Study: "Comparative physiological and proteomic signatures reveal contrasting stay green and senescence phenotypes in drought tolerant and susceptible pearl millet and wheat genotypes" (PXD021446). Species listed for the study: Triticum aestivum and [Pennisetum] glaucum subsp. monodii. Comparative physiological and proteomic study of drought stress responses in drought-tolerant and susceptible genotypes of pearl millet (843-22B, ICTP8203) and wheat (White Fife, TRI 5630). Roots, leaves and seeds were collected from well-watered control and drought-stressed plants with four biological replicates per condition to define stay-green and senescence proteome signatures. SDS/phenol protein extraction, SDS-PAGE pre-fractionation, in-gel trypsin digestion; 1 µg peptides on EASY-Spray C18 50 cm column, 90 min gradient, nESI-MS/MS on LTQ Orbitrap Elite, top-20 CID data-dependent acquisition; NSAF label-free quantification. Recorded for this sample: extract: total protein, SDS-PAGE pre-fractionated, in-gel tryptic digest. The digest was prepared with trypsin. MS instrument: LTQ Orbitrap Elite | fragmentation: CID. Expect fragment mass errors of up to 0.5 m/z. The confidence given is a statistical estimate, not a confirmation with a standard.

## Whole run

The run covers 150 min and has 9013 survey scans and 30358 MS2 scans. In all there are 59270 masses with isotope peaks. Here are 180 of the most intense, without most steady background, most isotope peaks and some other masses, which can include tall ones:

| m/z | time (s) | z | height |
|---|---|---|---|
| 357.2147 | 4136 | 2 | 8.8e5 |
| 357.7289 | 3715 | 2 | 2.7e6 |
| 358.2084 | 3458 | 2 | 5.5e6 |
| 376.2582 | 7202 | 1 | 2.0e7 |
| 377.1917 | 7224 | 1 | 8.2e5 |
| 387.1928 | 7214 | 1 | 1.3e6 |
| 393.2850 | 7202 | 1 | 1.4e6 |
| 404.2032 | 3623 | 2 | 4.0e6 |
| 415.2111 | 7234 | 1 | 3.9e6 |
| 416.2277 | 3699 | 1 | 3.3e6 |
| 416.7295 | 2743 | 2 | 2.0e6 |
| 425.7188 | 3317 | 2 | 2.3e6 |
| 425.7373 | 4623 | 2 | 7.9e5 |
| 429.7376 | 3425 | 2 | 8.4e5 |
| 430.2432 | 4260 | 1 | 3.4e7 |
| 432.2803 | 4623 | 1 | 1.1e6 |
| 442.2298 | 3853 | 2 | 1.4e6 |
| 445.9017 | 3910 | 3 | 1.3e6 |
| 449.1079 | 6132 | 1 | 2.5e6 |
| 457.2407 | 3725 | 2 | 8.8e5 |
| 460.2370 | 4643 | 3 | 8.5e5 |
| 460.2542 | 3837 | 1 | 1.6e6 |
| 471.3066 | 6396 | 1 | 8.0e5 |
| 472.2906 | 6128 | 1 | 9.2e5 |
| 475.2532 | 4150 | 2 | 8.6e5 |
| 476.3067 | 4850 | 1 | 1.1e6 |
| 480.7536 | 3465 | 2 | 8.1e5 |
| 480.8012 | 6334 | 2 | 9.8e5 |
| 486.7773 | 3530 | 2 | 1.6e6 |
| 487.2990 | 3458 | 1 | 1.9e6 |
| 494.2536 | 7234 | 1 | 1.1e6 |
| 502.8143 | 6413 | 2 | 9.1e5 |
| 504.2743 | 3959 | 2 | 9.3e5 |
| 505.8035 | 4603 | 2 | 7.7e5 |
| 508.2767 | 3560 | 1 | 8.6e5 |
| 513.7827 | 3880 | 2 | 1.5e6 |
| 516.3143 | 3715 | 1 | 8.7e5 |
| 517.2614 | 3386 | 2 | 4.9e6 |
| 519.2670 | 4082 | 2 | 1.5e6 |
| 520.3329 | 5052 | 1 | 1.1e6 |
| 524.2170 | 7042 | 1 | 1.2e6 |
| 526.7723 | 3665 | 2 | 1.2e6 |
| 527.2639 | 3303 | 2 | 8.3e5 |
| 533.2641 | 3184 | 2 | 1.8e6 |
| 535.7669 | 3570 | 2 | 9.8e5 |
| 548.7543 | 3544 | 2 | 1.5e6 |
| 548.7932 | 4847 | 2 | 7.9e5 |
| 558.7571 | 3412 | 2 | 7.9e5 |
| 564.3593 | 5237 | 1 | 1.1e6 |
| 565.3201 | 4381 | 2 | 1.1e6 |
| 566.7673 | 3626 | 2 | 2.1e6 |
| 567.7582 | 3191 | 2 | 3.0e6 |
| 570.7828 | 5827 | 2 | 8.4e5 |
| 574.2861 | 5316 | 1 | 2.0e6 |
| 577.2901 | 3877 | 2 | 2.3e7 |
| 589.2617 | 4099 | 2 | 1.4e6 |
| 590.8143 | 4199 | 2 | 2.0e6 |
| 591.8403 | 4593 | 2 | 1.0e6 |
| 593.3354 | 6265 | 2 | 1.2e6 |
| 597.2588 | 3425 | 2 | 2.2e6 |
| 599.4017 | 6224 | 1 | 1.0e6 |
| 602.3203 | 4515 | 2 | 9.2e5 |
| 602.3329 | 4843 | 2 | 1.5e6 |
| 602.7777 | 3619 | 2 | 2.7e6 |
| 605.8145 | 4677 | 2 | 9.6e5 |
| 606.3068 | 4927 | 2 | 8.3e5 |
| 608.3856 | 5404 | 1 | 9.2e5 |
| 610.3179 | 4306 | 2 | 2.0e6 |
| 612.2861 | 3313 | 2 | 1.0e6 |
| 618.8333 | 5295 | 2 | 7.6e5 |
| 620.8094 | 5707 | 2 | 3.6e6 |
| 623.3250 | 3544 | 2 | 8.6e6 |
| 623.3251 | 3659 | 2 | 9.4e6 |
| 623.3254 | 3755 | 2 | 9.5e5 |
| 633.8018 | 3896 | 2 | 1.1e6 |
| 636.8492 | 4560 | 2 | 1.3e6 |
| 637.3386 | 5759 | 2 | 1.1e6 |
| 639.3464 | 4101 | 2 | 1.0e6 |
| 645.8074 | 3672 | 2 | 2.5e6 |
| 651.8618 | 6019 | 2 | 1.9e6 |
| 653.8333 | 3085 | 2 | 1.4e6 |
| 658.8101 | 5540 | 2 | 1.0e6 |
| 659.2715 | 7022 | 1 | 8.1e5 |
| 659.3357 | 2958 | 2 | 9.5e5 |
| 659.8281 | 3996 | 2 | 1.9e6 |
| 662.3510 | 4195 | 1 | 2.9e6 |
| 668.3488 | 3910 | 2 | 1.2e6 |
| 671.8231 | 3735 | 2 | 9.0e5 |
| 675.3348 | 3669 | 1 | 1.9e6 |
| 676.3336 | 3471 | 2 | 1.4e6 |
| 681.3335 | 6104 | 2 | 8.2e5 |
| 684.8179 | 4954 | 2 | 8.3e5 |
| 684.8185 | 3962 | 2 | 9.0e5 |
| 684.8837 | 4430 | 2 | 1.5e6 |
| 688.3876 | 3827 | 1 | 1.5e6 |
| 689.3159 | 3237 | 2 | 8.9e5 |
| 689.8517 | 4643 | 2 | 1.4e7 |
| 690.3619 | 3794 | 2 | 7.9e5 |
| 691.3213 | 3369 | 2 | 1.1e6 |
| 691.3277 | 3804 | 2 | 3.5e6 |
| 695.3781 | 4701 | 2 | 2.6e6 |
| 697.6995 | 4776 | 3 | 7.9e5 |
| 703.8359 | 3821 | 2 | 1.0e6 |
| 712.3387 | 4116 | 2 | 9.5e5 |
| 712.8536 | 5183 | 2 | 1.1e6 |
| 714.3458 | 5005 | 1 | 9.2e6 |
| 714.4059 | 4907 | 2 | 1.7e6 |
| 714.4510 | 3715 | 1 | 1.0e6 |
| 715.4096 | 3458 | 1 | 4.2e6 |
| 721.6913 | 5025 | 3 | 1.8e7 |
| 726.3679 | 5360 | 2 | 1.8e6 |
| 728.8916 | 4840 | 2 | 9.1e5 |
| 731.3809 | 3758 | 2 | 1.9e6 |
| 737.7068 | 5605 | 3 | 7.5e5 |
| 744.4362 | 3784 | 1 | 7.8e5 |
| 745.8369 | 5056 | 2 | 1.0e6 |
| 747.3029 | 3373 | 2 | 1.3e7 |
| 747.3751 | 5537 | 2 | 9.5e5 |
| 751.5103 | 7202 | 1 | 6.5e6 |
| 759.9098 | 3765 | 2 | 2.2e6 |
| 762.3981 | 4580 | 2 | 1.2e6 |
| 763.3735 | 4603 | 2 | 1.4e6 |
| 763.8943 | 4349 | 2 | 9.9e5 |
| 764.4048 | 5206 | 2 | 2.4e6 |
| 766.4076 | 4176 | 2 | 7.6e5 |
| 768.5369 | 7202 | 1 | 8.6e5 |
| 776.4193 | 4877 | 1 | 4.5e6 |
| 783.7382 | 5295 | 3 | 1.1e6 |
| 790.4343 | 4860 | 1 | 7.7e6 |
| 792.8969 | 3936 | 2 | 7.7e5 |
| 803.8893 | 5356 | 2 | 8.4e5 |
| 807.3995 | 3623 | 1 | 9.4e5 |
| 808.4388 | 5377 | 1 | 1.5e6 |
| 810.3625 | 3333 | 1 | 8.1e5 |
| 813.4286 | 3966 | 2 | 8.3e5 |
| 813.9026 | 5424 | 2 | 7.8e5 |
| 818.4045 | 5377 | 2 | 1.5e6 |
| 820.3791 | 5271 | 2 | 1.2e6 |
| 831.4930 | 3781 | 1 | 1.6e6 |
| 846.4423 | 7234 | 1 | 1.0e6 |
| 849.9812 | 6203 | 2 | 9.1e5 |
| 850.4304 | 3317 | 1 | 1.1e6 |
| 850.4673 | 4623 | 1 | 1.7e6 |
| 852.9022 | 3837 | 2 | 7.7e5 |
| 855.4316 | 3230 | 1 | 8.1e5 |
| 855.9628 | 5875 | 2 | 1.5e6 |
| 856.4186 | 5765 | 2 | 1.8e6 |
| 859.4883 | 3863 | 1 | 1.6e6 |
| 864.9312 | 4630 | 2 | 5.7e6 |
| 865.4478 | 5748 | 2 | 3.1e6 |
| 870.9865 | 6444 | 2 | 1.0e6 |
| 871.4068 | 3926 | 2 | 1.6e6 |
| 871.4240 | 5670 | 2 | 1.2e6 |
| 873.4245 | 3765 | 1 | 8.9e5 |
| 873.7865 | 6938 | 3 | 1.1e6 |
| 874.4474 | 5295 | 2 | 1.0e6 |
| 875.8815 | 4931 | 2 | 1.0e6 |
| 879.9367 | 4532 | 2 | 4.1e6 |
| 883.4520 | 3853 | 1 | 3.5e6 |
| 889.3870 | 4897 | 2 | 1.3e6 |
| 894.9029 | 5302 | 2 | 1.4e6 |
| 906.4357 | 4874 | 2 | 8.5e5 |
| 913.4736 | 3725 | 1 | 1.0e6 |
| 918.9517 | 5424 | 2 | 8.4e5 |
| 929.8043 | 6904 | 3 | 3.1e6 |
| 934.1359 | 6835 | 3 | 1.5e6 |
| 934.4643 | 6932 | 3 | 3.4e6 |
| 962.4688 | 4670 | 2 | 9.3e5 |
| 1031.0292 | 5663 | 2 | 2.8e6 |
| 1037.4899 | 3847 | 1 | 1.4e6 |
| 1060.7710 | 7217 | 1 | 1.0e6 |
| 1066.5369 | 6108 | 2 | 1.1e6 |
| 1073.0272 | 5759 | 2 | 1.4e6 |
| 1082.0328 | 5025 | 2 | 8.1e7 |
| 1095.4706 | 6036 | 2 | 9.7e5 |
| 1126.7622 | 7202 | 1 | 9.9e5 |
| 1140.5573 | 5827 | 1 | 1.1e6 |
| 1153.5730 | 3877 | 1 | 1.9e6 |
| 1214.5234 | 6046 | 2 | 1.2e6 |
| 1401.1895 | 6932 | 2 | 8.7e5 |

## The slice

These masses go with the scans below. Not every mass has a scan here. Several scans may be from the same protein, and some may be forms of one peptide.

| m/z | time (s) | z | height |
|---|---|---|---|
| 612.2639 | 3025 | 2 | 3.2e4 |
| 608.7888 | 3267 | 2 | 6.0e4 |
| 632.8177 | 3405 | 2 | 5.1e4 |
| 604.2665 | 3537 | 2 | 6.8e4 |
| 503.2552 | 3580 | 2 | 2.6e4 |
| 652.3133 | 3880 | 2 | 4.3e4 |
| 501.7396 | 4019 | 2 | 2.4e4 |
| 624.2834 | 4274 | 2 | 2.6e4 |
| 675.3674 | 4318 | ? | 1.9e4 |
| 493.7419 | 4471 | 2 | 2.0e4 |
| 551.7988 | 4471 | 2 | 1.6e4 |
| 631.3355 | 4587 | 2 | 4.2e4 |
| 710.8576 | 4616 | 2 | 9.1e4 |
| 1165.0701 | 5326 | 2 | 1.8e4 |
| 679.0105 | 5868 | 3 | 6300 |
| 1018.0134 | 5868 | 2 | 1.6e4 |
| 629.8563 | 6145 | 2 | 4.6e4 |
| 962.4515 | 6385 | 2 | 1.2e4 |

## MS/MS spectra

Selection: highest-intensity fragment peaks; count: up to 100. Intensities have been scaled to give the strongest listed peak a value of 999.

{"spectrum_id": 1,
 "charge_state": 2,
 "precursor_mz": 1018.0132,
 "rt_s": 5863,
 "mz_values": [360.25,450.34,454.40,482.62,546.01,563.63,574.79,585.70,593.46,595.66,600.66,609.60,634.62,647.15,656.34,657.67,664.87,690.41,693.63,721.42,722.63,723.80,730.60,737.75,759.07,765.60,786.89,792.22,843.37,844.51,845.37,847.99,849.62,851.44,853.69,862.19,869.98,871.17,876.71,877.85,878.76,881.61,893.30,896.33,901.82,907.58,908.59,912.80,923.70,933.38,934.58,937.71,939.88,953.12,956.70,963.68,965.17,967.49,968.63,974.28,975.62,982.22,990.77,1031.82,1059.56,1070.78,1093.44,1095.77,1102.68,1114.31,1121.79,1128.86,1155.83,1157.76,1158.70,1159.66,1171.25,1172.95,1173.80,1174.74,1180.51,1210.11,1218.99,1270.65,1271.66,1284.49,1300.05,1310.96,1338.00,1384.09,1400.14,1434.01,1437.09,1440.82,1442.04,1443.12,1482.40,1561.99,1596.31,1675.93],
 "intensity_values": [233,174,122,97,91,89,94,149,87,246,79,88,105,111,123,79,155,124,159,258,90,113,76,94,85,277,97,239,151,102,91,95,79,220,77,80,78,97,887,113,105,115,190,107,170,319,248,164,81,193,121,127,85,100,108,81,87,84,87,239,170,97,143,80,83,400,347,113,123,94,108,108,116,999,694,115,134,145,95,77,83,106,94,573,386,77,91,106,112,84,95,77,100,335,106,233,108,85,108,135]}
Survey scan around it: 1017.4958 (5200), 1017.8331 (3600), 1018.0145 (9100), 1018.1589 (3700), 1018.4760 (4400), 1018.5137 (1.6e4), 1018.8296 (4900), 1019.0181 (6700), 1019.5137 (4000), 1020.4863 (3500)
ID: LGLPDVGLISYGEM[Oxidation]VDQGR (prob. 0.99)
Protein: Isocitrate lyase (CAMPLR22A2D_LOCUS2816, A0A9R1EUJ8, Triticum aestivum)
Peaks accounted for: 360.25 -> y3; 721.42 -> y6; 907.58 -> y8; 1070.78 -> y9; 1157.76 -> y10; 1270.65 -> y11; 1440.82 -> y13; 876.71 -> y16²⁺; 933.38 -> y17²⁺; 595.66 -> b6; 765.60 -> b8; 1128.86 -> b11; 1675.93 -> b16; 634.62 -> b7-H2O; 1434.01 -> a14; 1158.70 -> y10+i; 1271.66 -> y11+i

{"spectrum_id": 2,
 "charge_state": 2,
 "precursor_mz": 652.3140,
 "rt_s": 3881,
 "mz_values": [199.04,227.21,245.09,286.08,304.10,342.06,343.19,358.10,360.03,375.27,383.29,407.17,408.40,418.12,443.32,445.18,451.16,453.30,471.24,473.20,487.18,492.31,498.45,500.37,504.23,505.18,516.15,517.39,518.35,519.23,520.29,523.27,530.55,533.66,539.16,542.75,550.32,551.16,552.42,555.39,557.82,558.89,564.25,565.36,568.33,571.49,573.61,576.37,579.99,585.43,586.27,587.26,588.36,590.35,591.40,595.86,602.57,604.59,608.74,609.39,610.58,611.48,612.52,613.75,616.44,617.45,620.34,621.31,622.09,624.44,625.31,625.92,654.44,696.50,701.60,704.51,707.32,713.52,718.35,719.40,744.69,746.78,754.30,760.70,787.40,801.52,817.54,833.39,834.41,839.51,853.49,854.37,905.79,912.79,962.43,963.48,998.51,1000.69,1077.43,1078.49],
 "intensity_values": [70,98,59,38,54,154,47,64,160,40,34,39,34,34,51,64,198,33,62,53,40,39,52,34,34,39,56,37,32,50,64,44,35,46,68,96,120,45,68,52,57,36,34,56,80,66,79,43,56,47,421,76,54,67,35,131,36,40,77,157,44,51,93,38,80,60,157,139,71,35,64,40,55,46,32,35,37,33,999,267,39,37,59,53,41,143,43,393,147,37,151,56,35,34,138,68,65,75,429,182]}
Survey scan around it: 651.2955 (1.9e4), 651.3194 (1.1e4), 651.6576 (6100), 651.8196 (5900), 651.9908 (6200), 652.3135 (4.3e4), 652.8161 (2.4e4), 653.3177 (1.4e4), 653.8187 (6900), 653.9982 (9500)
ID: LLDEDPAVM[Oxidation]ER (prob. 0.99)
Protein: Dynamin-related protein 5A (LOC123183008, W4ZS35, Triticum aestivum)
Peaks accounted for: 304.10 -> y2; 451.16 -> y3; 550.32 -> y4; 621.31 -> y5; 718.35 -> y6; 360.03 -> y6²⁺; 833.39 -> y7; 962.43 -> y8; 1077.43 -> y9; 595.86 -> y10²⁺; 227.21 -> b2; 342.06 -> b3; 471.24 -> b4; 586.27 -> b5; 754.30 -> b7; 853.49 -> b8; 453.30 -> b4-H2O; 568.33 -> b5-H2O; 443.32 -> a4; 551.16 -> y4+i; 587.26 -> b5+i; 719.40 -> y6+i; 834.41 -> y7+i; 854.37 -> b8+i; 963.48 -> y8+i; 1078.49 -> y9+i

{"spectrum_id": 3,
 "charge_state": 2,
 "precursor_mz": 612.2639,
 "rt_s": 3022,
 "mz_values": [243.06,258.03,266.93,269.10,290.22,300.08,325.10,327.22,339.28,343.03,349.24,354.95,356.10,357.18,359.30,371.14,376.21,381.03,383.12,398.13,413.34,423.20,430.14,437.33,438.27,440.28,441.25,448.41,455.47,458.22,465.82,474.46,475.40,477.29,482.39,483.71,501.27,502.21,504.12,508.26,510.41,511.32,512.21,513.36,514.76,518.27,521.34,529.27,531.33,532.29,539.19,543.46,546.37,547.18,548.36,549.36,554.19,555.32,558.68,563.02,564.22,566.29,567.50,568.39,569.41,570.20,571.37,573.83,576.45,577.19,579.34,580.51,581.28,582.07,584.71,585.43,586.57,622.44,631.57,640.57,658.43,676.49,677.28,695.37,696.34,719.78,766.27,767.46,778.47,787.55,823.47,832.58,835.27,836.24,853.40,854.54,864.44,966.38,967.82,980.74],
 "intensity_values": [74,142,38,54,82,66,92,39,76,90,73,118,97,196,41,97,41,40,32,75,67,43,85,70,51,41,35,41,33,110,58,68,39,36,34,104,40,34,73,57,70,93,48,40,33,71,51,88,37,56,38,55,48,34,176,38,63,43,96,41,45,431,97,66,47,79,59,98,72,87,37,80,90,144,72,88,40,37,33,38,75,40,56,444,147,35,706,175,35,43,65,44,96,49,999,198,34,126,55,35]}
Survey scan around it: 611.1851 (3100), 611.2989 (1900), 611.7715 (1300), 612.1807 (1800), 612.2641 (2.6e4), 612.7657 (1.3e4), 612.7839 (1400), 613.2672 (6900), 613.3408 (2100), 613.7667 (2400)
ID: AGELSAEEM[Oxidation]DR (prob. 0.99)
Protein: Uncharacterized protein (CAMPLR22A2D_LOCUS5093, A0A7H4LPC2, Triticum aestivum)
Peaks accounted for: 290.22 -> y2; 566.29 -> y4; 695.37 -> y5; 766.27 -> y6; 853.40 -> y7; 966.38 -> y8; 483.71 -> y8²⁺; 548.36 -> y9²⁺; 577.19 -> y10²⁺; 258.03 -> b3; 371.14 -> b4; 458.22 -> b5; 529.27 -> b6; 677.28 -> y5-H2O; 835.27 -> y7-H2O; 440.28 -> b5-H2O; 511.32 -> b6-H2O; 696.34 -> y5+i; 767.46 -> y6+i; 854.54 -> y7+i

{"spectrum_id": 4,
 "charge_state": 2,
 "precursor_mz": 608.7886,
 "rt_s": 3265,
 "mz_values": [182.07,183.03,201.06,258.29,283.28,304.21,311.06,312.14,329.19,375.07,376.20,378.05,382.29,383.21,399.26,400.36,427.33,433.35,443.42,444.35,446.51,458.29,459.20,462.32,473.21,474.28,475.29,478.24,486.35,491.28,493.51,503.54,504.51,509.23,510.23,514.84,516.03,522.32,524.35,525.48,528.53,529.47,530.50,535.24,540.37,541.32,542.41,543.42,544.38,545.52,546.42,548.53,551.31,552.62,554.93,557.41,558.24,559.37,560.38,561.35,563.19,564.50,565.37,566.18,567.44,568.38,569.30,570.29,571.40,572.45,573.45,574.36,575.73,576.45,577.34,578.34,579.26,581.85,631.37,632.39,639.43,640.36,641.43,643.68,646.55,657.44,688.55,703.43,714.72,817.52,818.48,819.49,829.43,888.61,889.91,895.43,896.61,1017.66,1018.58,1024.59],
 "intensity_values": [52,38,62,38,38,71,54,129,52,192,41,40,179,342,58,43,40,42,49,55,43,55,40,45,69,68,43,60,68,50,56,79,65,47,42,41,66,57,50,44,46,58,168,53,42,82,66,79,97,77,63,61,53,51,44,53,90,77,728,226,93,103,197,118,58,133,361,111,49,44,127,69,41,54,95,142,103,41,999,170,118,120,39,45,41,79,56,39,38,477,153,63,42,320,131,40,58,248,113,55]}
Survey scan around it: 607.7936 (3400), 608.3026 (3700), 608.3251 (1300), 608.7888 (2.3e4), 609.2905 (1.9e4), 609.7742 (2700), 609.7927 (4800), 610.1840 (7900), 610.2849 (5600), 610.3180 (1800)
ID: QAEAWAGQAER (prob. 0.99)
Protein: Signal recognition particle receptor subunit beta (CFC21_108966, A0A9R1MKD6, Triticum aestivum)
Peaks accounted for: 304.21 -> y2; 375.07 -> y3; 560.38 -> y5; 631.37 -> y6; 817.52 -> y7; 888.61 -> y8; 1017.66 -> y9; 329.19 -> b3; 657.44 -> b6; 486.35 -> y4-NH3; 312.14 -> b3-NH3; 382.29 -> b4-H2O; 383.21 -> b4-NH3; 568.38 -> b5-H2O; 569.30 -> b5-NH3; 639.43 -> b6-H2O; 640.36 -> b6-NH3; 895.43 -> b9-H2O; 1024.59 -> b10-H2O; 376.20 -> y3+i; 561.35 -> y5+i; 570.29 -> b5-NH3+i; 632.39 -> y6+i; 641.43 -> b6-NH3+i; 818.48 -> y7+i; 1018.58 -> y9+i

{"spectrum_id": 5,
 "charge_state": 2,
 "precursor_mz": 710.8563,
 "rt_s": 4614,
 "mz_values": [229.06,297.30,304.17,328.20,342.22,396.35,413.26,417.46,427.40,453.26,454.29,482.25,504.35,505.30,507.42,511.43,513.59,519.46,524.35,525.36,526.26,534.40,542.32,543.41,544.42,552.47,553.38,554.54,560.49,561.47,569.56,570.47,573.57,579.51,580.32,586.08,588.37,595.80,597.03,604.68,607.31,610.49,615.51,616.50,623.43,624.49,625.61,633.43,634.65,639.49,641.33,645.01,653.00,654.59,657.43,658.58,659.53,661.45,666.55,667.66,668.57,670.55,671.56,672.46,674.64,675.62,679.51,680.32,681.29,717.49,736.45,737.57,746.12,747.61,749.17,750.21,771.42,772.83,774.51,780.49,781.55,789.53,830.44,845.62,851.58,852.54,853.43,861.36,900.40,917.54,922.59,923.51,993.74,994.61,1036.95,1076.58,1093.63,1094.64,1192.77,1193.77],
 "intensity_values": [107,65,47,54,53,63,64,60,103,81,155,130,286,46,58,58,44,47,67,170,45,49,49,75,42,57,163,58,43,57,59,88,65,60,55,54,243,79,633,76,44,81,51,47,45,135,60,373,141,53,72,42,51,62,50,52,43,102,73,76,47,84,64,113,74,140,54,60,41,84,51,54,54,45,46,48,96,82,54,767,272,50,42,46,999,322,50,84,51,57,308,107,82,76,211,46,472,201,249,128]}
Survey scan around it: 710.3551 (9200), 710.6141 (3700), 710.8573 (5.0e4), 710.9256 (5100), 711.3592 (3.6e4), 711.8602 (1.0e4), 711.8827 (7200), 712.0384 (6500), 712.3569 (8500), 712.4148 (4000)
ID: VEVGNAAFESLER (prob. 0.99)
Protein: Dynamin-related protein 5A (LOC123183008, W4ZS35, Triticum aestivum)
Peaks accounted for: 304.17 -> y2; 504.35 -> y4; 633.43 -> y5; 780.49 -> y6; 851.58 -> y7; 922.59 -> y8; 1093.63 -> y10; 1192.77 -> y11; 597.03 -> y11²⁺; 661.45 -> y12²⁺; 328.20 -> b3; 570.47 -> b6; 641.33 -> b7; 917.54 -> b9; 1076.58 -> y10-NH3; 482.25 -> b5-NH3; 552.47 -> b6-H2O; 553.38 -> b6-NH3; 623.43 -> b7-H2O; 624.49 -> b7-NH3; 771.42 -> b8-NH3; 505.30 -> y4+i; 554.54 -> b6-NH3+i; 625.61 -> b7-NH3+i; 781.55 -> y6+i; 852.54 -> y7+i; 923.51 -> y8+i; 1094.64 -> y10+i; 1193.77 -> y11+i

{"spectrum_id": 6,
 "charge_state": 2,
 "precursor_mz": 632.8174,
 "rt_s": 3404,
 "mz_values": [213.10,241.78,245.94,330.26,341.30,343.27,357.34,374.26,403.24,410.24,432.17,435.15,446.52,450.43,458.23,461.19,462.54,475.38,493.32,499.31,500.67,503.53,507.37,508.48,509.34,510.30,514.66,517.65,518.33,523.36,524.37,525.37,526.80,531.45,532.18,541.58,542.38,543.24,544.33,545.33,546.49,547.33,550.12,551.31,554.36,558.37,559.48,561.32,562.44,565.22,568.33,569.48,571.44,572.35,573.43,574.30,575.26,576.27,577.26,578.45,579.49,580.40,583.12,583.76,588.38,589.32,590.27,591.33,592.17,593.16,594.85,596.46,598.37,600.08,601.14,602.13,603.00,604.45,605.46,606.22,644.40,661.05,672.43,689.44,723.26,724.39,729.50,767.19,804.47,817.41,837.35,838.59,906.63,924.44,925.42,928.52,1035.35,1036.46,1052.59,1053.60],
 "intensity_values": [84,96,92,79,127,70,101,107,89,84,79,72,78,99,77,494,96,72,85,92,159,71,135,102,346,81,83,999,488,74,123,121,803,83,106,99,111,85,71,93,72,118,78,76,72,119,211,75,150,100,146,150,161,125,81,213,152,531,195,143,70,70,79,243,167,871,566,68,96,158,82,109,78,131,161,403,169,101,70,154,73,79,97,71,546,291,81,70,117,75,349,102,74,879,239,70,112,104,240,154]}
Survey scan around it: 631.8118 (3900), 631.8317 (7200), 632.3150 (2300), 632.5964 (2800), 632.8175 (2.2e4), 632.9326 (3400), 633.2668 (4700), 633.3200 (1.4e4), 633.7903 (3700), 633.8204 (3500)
ID: VLQSNFDSQAR (prob. 0.99)
Protein: leucine--tRNA ligase (CAMPLR22A2D_LOCUS1367, A0A7H4LDS9, Triticum aestivum)
Peaks accounted for: 374.26 -> y3; 461.19 -> y4; 576.27 -> y5; 723.26 -> y6; 837.35 -> y7; 924.44 -> y8; 1052.59 -> y9; 526.80 -> y9²⁺; 213.10 -> b2; 341.30 -> b3; 689.44 -> b6; 804.47 -> b7; 410.24 -> b4-H2O; 577.26 -> y5+i; 724.39 -> y6+i; 925.42 -> y8+i; 1053.60 -> y9+i

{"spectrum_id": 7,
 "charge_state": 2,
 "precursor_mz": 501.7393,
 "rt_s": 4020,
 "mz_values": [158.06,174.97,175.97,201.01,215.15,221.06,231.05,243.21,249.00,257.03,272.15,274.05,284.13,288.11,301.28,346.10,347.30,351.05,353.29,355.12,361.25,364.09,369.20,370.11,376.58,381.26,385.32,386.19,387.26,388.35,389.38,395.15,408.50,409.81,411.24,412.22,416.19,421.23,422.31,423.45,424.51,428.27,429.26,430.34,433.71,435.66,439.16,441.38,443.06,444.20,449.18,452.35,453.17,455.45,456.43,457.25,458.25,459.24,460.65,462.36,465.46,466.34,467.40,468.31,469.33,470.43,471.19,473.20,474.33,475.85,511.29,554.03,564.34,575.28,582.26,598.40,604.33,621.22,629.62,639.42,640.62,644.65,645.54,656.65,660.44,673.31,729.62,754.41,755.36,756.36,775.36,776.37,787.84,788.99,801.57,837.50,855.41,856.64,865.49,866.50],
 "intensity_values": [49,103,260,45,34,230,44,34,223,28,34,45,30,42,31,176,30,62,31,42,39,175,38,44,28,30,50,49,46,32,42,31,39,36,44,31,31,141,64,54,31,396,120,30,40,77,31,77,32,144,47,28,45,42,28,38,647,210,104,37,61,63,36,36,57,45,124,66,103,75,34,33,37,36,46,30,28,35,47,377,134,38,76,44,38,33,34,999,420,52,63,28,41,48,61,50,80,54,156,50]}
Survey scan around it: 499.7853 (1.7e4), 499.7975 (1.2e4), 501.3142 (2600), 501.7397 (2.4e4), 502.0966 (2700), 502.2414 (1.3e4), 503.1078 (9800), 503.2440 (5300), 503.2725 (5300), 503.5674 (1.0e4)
ID: FTDFAM[Oxidation]VR (prob. 0.99)
Protein: Dynamin-related protein 5A (LOC123183008, W4ZS35, Triticum aestivum)
Peaks accounted for: 174.97 -> y1; 421.23 -> y3; 639.42 -> y5; 754.41 -> y6; 855.41 -> y7; 428.27 -> y7²⁺; 249.00 -> b2; 364.09 -> b3; 511.29 -> b4; 582.26 -> b5; 231.05 -> b2-H2O; 346.10 -> b3-H2O; 564.34 -> b5-H2O; 221.06 -> a2; 640.62 -> y5+i; 755.36 -> y6+i

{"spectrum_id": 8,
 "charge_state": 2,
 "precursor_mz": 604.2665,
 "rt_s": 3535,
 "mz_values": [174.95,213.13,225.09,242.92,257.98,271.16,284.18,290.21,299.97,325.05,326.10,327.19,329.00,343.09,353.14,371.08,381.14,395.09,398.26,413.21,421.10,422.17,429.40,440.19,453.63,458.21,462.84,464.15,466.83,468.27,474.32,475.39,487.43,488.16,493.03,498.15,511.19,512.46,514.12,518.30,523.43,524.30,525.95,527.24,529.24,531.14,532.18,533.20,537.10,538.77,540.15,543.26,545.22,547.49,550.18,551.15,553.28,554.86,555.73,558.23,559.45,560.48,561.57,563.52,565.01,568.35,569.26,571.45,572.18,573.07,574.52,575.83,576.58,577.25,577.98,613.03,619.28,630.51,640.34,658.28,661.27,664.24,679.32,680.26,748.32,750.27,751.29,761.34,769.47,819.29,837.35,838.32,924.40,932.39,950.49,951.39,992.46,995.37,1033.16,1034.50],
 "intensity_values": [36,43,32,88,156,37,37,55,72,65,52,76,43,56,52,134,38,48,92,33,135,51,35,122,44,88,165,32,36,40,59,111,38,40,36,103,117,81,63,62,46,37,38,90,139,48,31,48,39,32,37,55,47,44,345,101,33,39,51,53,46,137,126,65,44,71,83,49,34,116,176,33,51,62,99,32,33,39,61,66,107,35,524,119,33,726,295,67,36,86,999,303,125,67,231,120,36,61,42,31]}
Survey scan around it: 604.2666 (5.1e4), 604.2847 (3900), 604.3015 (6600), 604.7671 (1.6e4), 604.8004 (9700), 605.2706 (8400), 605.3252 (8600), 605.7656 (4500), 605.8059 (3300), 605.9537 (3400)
Relative to scan 3, the neutral mass is about 15.99 Da lighter. Shared peaks include scan 3's b3, b4, b5, b6 and y2. Moved by the same mass: scan 3's y4 to 550.18, y5 to 679.32, y6 to 750.27, y7 to 837.35, y8 to 950.49.
ID: AGELSAEEMDR (prob. 0.99)
Protein: Uncharacterized protein (CAMPLR22A2D_LOCUS5093, A0A7H4LPC2, Triticum aestivum)
Peaks accounted for: 290.21 -> y2; 421.10 -> y3; 550.18 -> y4; 679.32 -> y5; 750.27 -> y6; 837.35 -> y7; 950.49 -> y8; 257.98 -> b3; 371.08 -> b4; 458.21 -> b5; 529.24 -> b6; 658.28 -> b7; 533.20 -> y4-NH3; 661.27 -> y5-H2O; 819.29 -> y7-H2O; 932.39 -> y8-H2O; 353.14 -> b4-H2O; 440.19 -> b5-H2O; 511.19 -> b6-H2O; 640.34 -> b7-H2O; 343.09 -> a4; 422.17 -> y3+i; 551.15 -> y4+i; 680.26 -> y5+i; 751.29 -> y6+i; 838.32 -> y7+i; 951.39 -> y8+i

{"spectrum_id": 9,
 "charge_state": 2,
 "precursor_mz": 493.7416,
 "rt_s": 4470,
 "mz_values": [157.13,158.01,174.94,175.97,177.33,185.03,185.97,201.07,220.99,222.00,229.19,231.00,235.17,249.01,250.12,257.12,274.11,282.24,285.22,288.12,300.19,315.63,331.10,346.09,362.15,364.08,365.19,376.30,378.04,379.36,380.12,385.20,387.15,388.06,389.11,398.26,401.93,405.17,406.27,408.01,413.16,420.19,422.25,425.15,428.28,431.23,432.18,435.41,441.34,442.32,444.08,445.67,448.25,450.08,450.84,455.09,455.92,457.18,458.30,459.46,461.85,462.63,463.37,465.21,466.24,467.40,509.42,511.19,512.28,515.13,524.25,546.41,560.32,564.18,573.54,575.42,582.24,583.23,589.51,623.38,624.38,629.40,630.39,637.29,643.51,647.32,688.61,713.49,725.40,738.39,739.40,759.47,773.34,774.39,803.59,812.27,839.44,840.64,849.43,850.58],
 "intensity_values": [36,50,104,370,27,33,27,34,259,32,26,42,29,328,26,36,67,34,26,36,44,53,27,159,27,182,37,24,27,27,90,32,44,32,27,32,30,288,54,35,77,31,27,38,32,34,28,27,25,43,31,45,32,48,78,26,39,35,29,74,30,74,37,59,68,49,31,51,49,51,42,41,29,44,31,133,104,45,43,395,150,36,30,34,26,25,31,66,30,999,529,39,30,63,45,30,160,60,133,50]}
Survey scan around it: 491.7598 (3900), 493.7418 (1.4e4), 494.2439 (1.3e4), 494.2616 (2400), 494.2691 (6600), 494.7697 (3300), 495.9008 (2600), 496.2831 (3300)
Against scan 7, the neutral mass is about 16.00 Da lighter. The peaks in common include that scan's b2, b3, b4, b5 and y1. Moved by the same mass: that scan's y3 to 405.17, y5 to 623.38, y6 to 738.39, y7 to 839.44.
ID: FTDFAMVR (prob. 0.99)
Protein: Dynamin-related protein 5A (LOC123183008, W4ZS35, Triticum aestivum)
Peaks accounted for: 174.94 -> y1; 274.11 -> y2; 405.17 -> y3; 623.38 -> y5; 738.39 -> y6; 839.44 -> y7; 249.01 -> b2; 364.08 -> b3; 511.19 -> b4; 582.24 -> b5; 812.27 -> b7; 346.09 -> b3-H2O; 564.18 -> b5-H2O; 220.99 -> a2; 365.19 -> b3+i; 406.27 -> y3+i; 583.23 -> b5+i; 624.38 -> y5+i; 739.40 -> y6+i; 840.64 -> y7+i

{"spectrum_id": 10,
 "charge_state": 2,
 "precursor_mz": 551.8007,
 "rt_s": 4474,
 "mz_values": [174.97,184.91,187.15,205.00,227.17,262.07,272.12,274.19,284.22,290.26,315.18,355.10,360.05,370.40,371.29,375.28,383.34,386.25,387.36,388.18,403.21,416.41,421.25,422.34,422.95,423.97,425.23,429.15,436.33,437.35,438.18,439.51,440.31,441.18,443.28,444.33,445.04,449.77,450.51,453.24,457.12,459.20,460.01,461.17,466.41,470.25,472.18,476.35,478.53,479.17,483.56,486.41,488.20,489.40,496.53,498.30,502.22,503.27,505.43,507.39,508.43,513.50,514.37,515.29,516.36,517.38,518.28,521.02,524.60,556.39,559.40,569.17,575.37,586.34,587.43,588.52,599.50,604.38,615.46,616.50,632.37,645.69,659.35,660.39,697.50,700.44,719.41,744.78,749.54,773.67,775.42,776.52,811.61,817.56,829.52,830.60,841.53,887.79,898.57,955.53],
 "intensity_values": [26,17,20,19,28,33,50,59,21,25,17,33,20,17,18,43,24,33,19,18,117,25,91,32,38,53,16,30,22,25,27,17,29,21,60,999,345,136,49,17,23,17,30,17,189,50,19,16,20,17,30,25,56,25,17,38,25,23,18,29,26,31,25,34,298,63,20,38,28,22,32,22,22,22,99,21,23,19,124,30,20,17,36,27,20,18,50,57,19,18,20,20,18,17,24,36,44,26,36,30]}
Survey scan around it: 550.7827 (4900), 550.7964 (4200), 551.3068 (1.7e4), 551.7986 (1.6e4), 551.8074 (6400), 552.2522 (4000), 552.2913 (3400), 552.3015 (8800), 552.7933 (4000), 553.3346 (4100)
ID: FGGPEVLEVR (prob. 0.99)
Protein: Enoyl reductase (ER) domain-containing protein (LOC123070804, A0A9R1FLG0, Triticum aestivum)
Peaks accounted for: 274.19 -> y2; 403.21 -> y3; 516.36 -> y4; 615.46 -> y5; 841.53 -> y7; 421.25 -> y7²⁺; 898.57 -> y8; 449.77 -> y8²⁺; 955.53 -> y9; 262.07 -> b3; 488.20 -> b5; 587.43 -> b6; 829.52 -> b8; 386.25 -> y3-NH3; 470.25 -> b5-H2O; 489.40 -> b5+i; 517.38 -> y4+i; 588.52 -> b6+i; 616.50 -> y5+i

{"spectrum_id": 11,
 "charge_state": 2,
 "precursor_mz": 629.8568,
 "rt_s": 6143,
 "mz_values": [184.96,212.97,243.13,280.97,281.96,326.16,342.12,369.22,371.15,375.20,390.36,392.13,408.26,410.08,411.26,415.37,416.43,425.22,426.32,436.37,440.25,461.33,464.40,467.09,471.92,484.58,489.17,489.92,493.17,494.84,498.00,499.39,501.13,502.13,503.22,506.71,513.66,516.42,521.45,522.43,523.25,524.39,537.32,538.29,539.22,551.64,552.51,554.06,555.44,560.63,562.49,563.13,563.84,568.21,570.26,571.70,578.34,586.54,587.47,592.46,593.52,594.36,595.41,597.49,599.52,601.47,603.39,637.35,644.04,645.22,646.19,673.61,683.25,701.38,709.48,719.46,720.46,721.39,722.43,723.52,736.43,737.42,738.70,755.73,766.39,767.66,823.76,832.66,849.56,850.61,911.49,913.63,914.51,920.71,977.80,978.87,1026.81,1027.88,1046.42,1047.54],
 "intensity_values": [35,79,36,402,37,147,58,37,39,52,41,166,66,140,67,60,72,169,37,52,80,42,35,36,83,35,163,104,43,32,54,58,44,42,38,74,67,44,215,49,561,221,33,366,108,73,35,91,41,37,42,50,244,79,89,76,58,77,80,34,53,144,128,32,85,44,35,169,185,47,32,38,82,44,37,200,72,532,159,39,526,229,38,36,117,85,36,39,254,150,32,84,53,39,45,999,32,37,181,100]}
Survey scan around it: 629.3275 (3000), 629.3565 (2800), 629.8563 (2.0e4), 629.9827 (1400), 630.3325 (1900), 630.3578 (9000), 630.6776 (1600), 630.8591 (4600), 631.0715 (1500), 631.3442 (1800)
ID: LVPGK[Carbamyl]VVLEFD (prob. 0.90)
Protein: Enoyl reductase (ER) domain-containing protein (LOC123070804, A0A9R1FLG0, Triticum aestivum)
Peaks accounted for: 280.97 -> y2; 410.08 -> y3; 523.25 -> y4; 721.39 -> y6; 1046.42 -> y9; 538.29 -> b5; 637.35 -> b6; 736.43 -> b7; 849.56 -> b8; 425.22 -> b8²⁺; 489.92 -> b9²⁺; 392.13 -> y3-H2O; 719.46 -> b7-NH3; 524.39 -> y4+i; 539.22 -> b5+i; 720.46 -> b7-NH3+i; 722.43 -> y6+i; 737.42 -> b7+i; 850.61 -> b8+i; 1047.54 -> y9+i

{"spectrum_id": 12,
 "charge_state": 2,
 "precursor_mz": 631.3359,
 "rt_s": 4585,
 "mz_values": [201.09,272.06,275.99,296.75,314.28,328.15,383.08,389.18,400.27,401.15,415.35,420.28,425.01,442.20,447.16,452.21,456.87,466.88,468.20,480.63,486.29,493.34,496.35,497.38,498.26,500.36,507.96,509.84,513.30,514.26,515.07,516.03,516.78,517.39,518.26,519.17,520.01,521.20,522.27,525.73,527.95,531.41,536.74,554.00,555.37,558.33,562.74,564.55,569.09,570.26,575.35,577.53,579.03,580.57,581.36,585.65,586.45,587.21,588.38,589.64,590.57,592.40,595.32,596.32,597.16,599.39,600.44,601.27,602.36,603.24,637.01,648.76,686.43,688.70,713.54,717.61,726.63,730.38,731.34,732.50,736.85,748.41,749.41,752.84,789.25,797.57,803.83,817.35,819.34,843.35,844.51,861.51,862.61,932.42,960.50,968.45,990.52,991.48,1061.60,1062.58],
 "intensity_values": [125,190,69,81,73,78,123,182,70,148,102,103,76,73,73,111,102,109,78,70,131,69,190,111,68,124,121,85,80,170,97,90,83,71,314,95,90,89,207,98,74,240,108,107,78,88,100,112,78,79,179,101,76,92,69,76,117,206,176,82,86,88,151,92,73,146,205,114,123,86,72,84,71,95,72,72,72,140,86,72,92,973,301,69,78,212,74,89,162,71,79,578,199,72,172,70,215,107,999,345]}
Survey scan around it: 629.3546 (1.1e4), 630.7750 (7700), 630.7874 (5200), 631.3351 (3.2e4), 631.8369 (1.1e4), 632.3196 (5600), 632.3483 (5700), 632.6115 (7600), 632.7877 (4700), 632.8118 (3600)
ID: TVAELETELTR (prob. 0.99)
Protein: Dynamin-related protein 5A (LOC123183008, W4ZS35, Triticum aestivum)
Peaks accounted for: 389.18 -> y3; 518.26 -> y4; 748.41 -> y6; 861.51 -> y7; 990.52 -> y8; 1061.60 -> y9; 531.41 -> y9²⁺; 201.09 -> b2; 272.06 -> b3; 401.15 -> b4; 514.26 -> b5; 730.38 -> y6-H2O; 843.35 -> y7-H2O; 844.51 -> y7-NH3; 383.08 -> b4-H2O; 968.45 -> b9-H2O; 519.17 -> y4+i; 749.41 -> y6+i; 862.61 -> y7+i; 991.48 -> y8+i; 1062.58 -> y9+i

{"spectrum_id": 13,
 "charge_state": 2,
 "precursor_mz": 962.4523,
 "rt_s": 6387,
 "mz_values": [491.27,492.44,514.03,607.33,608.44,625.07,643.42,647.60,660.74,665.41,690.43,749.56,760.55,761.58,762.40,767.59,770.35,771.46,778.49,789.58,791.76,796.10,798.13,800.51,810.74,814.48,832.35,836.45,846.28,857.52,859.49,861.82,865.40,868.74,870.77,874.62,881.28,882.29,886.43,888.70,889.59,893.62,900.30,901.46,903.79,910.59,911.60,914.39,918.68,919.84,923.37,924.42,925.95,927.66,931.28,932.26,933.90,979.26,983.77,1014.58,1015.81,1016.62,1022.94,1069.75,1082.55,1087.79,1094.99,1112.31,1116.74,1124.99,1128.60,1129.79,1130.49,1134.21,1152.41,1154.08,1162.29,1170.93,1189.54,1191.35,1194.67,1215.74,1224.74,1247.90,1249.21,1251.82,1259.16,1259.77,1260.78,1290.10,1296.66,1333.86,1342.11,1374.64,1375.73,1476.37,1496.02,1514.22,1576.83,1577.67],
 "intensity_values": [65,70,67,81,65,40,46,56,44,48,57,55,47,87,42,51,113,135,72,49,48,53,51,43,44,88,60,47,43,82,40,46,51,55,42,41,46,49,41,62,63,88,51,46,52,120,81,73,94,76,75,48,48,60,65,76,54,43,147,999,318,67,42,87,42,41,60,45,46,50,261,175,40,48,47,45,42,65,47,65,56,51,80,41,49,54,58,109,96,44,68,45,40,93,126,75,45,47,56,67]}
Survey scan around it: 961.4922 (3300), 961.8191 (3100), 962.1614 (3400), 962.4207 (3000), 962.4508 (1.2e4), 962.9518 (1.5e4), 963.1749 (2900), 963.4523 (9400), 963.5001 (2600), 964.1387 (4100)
ID: SFITTDMNPFYDAFVR (prob. 0.99)
Protein: leucine--tRNA ligase (CAMPLR22A2D_LOCUS1367, A0A7H4LDS9, Triticum aestivum)
Peaks accounted for: 492.44 -> y4; 607.33 -> y5; 770.35 -> y6; 1014.58 -> y8; 1128.60 -> y9; 1259.77 -> y10; 1374.64 -> y11; 1576.83 -> y13; 665.41 -> b6; 778.49 -> b7-H2O; 1129.79 -> y9+i; 1260.78 -> y10+i; 1577.67 -> y13+i

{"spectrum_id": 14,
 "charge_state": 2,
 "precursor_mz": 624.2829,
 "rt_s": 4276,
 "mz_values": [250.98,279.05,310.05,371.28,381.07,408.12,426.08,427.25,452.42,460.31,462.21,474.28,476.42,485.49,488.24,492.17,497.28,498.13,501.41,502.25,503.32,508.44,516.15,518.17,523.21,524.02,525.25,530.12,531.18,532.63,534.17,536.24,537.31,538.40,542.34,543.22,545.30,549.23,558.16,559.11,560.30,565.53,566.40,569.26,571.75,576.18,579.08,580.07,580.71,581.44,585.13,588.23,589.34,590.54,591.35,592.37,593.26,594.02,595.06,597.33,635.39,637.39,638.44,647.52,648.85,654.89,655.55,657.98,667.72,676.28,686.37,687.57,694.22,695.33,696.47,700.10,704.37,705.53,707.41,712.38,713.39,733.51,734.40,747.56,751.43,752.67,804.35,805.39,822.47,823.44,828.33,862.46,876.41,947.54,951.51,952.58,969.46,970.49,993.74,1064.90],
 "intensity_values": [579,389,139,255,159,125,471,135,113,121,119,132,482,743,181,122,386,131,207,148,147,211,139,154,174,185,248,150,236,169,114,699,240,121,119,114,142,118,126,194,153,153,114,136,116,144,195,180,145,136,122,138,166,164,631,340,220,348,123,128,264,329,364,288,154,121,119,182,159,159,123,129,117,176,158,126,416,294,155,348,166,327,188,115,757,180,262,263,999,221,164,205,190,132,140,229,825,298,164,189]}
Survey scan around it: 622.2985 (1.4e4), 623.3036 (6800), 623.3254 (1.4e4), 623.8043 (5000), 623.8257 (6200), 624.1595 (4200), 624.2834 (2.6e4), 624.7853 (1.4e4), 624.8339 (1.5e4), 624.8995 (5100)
ID: DYFANTPEYK (prob. 0.99)
Protein: Dynamin-related protein 5A (LOC123183008, W4ZS35, Triticum aestivum)
Peaks accounted for: 536.24 -> y4; 637.39 -> y5; 751.43 -> y6; 822.47 -> y7; 969.46 -> y8; 485.49 -> y8²⁺; 279.05 -> b2; 426.08 -> b3; 497.28 -> b4; 712.38 -> b6; 805.39 -> y7-NH3; 951.51 -> y8-H2O; 408.12 -> b3-H2O; 695.33 -> b6-NH3; 427.25 -> b3+i; 498.13 -> b4+i; 537.31 -> y4+i; 713.39 -> b6+i; 823.44 -> y7+i; 970.49 -> y8+i

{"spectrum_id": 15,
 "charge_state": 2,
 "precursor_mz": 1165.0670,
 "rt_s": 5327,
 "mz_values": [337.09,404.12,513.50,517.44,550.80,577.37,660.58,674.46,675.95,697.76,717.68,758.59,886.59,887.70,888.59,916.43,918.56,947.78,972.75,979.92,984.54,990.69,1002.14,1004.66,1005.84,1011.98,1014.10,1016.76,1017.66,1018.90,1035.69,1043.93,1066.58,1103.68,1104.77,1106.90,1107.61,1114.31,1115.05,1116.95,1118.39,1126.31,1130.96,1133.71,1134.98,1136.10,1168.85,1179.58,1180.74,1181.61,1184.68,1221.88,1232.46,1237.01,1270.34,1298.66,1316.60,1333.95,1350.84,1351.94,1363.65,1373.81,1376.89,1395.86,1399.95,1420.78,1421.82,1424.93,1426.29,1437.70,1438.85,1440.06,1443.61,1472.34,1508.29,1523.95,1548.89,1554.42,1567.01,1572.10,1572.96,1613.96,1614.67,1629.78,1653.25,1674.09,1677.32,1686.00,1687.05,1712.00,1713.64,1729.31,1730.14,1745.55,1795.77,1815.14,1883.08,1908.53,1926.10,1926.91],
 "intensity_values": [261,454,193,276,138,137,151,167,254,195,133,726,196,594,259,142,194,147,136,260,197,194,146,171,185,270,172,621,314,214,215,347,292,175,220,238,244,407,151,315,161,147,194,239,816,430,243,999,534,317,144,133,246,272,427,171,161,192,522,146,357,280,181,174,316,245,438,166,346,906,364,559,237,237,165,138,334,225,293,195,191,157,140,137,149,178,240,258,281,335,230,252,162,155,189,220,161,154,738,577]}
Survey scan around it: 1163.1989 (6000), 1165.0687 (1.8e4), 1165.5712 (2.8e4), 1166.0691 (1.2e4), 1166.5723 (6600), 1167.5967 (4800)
ID: unidentified

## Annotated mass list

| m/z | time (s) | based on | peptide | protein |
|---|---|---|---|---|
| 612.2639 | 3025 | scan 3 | AGELSAEEM[Oxidation]DR | Uncharacterized protein (A0A7H4LPC2) |
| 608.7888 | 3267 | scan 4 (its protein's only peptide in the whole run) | QAEAWAGQAER | Signal recognition particle receptor subunit beta (A0A9R1MKD6) (rests on one peptide) |
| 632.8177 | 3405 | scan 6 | VLQSNFDSQAR | leucine--tRNA ligase (A0A7H4LDS9) |
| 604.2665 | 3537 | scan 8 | AGELSAEEMDR | Uncharacterized protein (A0A7H4LPC2) |
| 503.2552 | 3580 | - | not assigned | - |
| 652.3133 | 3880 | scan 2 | LLDEDPAVM[Oxidation]ER | Dynamin-related protein 5A (W4ZS35) |
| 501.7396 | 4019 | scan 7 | FTDFAM[Oxidation]VR | Dynamin-related protein 5A (W4ZS35) |
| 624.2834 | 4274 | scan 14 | DYFANTPEYK | Dynamin-related protein 5A (W4ZS35) |
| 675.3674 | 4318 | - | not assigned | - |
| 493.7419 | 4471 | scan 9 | FTDFAMVR | Dynamin-related protein 5A (W4ZS35) |
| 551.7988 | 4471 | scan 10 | FGGPEVLEVR | Enoyl reductase (ER) domain-containing protein (A0A9R1FLG0) |
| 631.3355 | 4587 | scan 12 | TVAELETELTR | Dynamin-related protein 5A (W4ZS35) |
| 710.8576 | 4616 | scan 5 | VEVGNAAFESLER | Dynamin-related protein 5A (W4ZS35) |
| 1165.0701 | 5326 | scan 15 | not assigned | - |
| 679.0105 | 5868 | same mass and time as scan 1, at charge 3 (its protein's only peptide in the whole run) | LGLPDVGLISYGEM[Oxidation]VDQGR | Isocitrate lyase (A0A9R1EUJ8) (rests on one peptide) |
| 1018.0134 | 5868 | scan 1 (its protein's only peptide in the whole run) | LGLPDVGLISYGEM[Oxidation]VDQGR | Isocitrate lyase (A0A9R1EUJ8) (rests on one peptide) |
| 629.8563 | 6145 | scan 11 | LVPGK[Carbamyl]VVLEFD | Enoyl reductase (ER) domain-containing protein (A0A9R1FLG0) |
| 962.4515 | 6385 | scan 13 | SFITTDMNPFYDAFVR | leucine--tRNA ligase (A0A7H4LDS9) |

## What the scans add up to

- Scans 2, 5, 7, 9, 12 and 14: 5 peptides of Dynamin-related protein 5A (LOC123183008, W4ZS35, Triticum aestivum). These scans cover residues 96-103, 262-271, 308-318, 454-466 and 574-584 of its 609 residues.
- Scans 6 and 13: 2 peptides of leucine--tRNA ligase (CAMPLR22A2D_LOCUS1367, A0A7H4LDS9, Triticum aestivum). These scans cover residues 212-227 and 963-973 of its 1141 residues.
- Scans 10 and 11: 2 peptides of Enoyl reductase (ER) domain-containing protein (LOC123070804, A0A9R1FLG0, Triticum aestivum). These scans cover residues 36-45 and 353-363 of its 363 residues.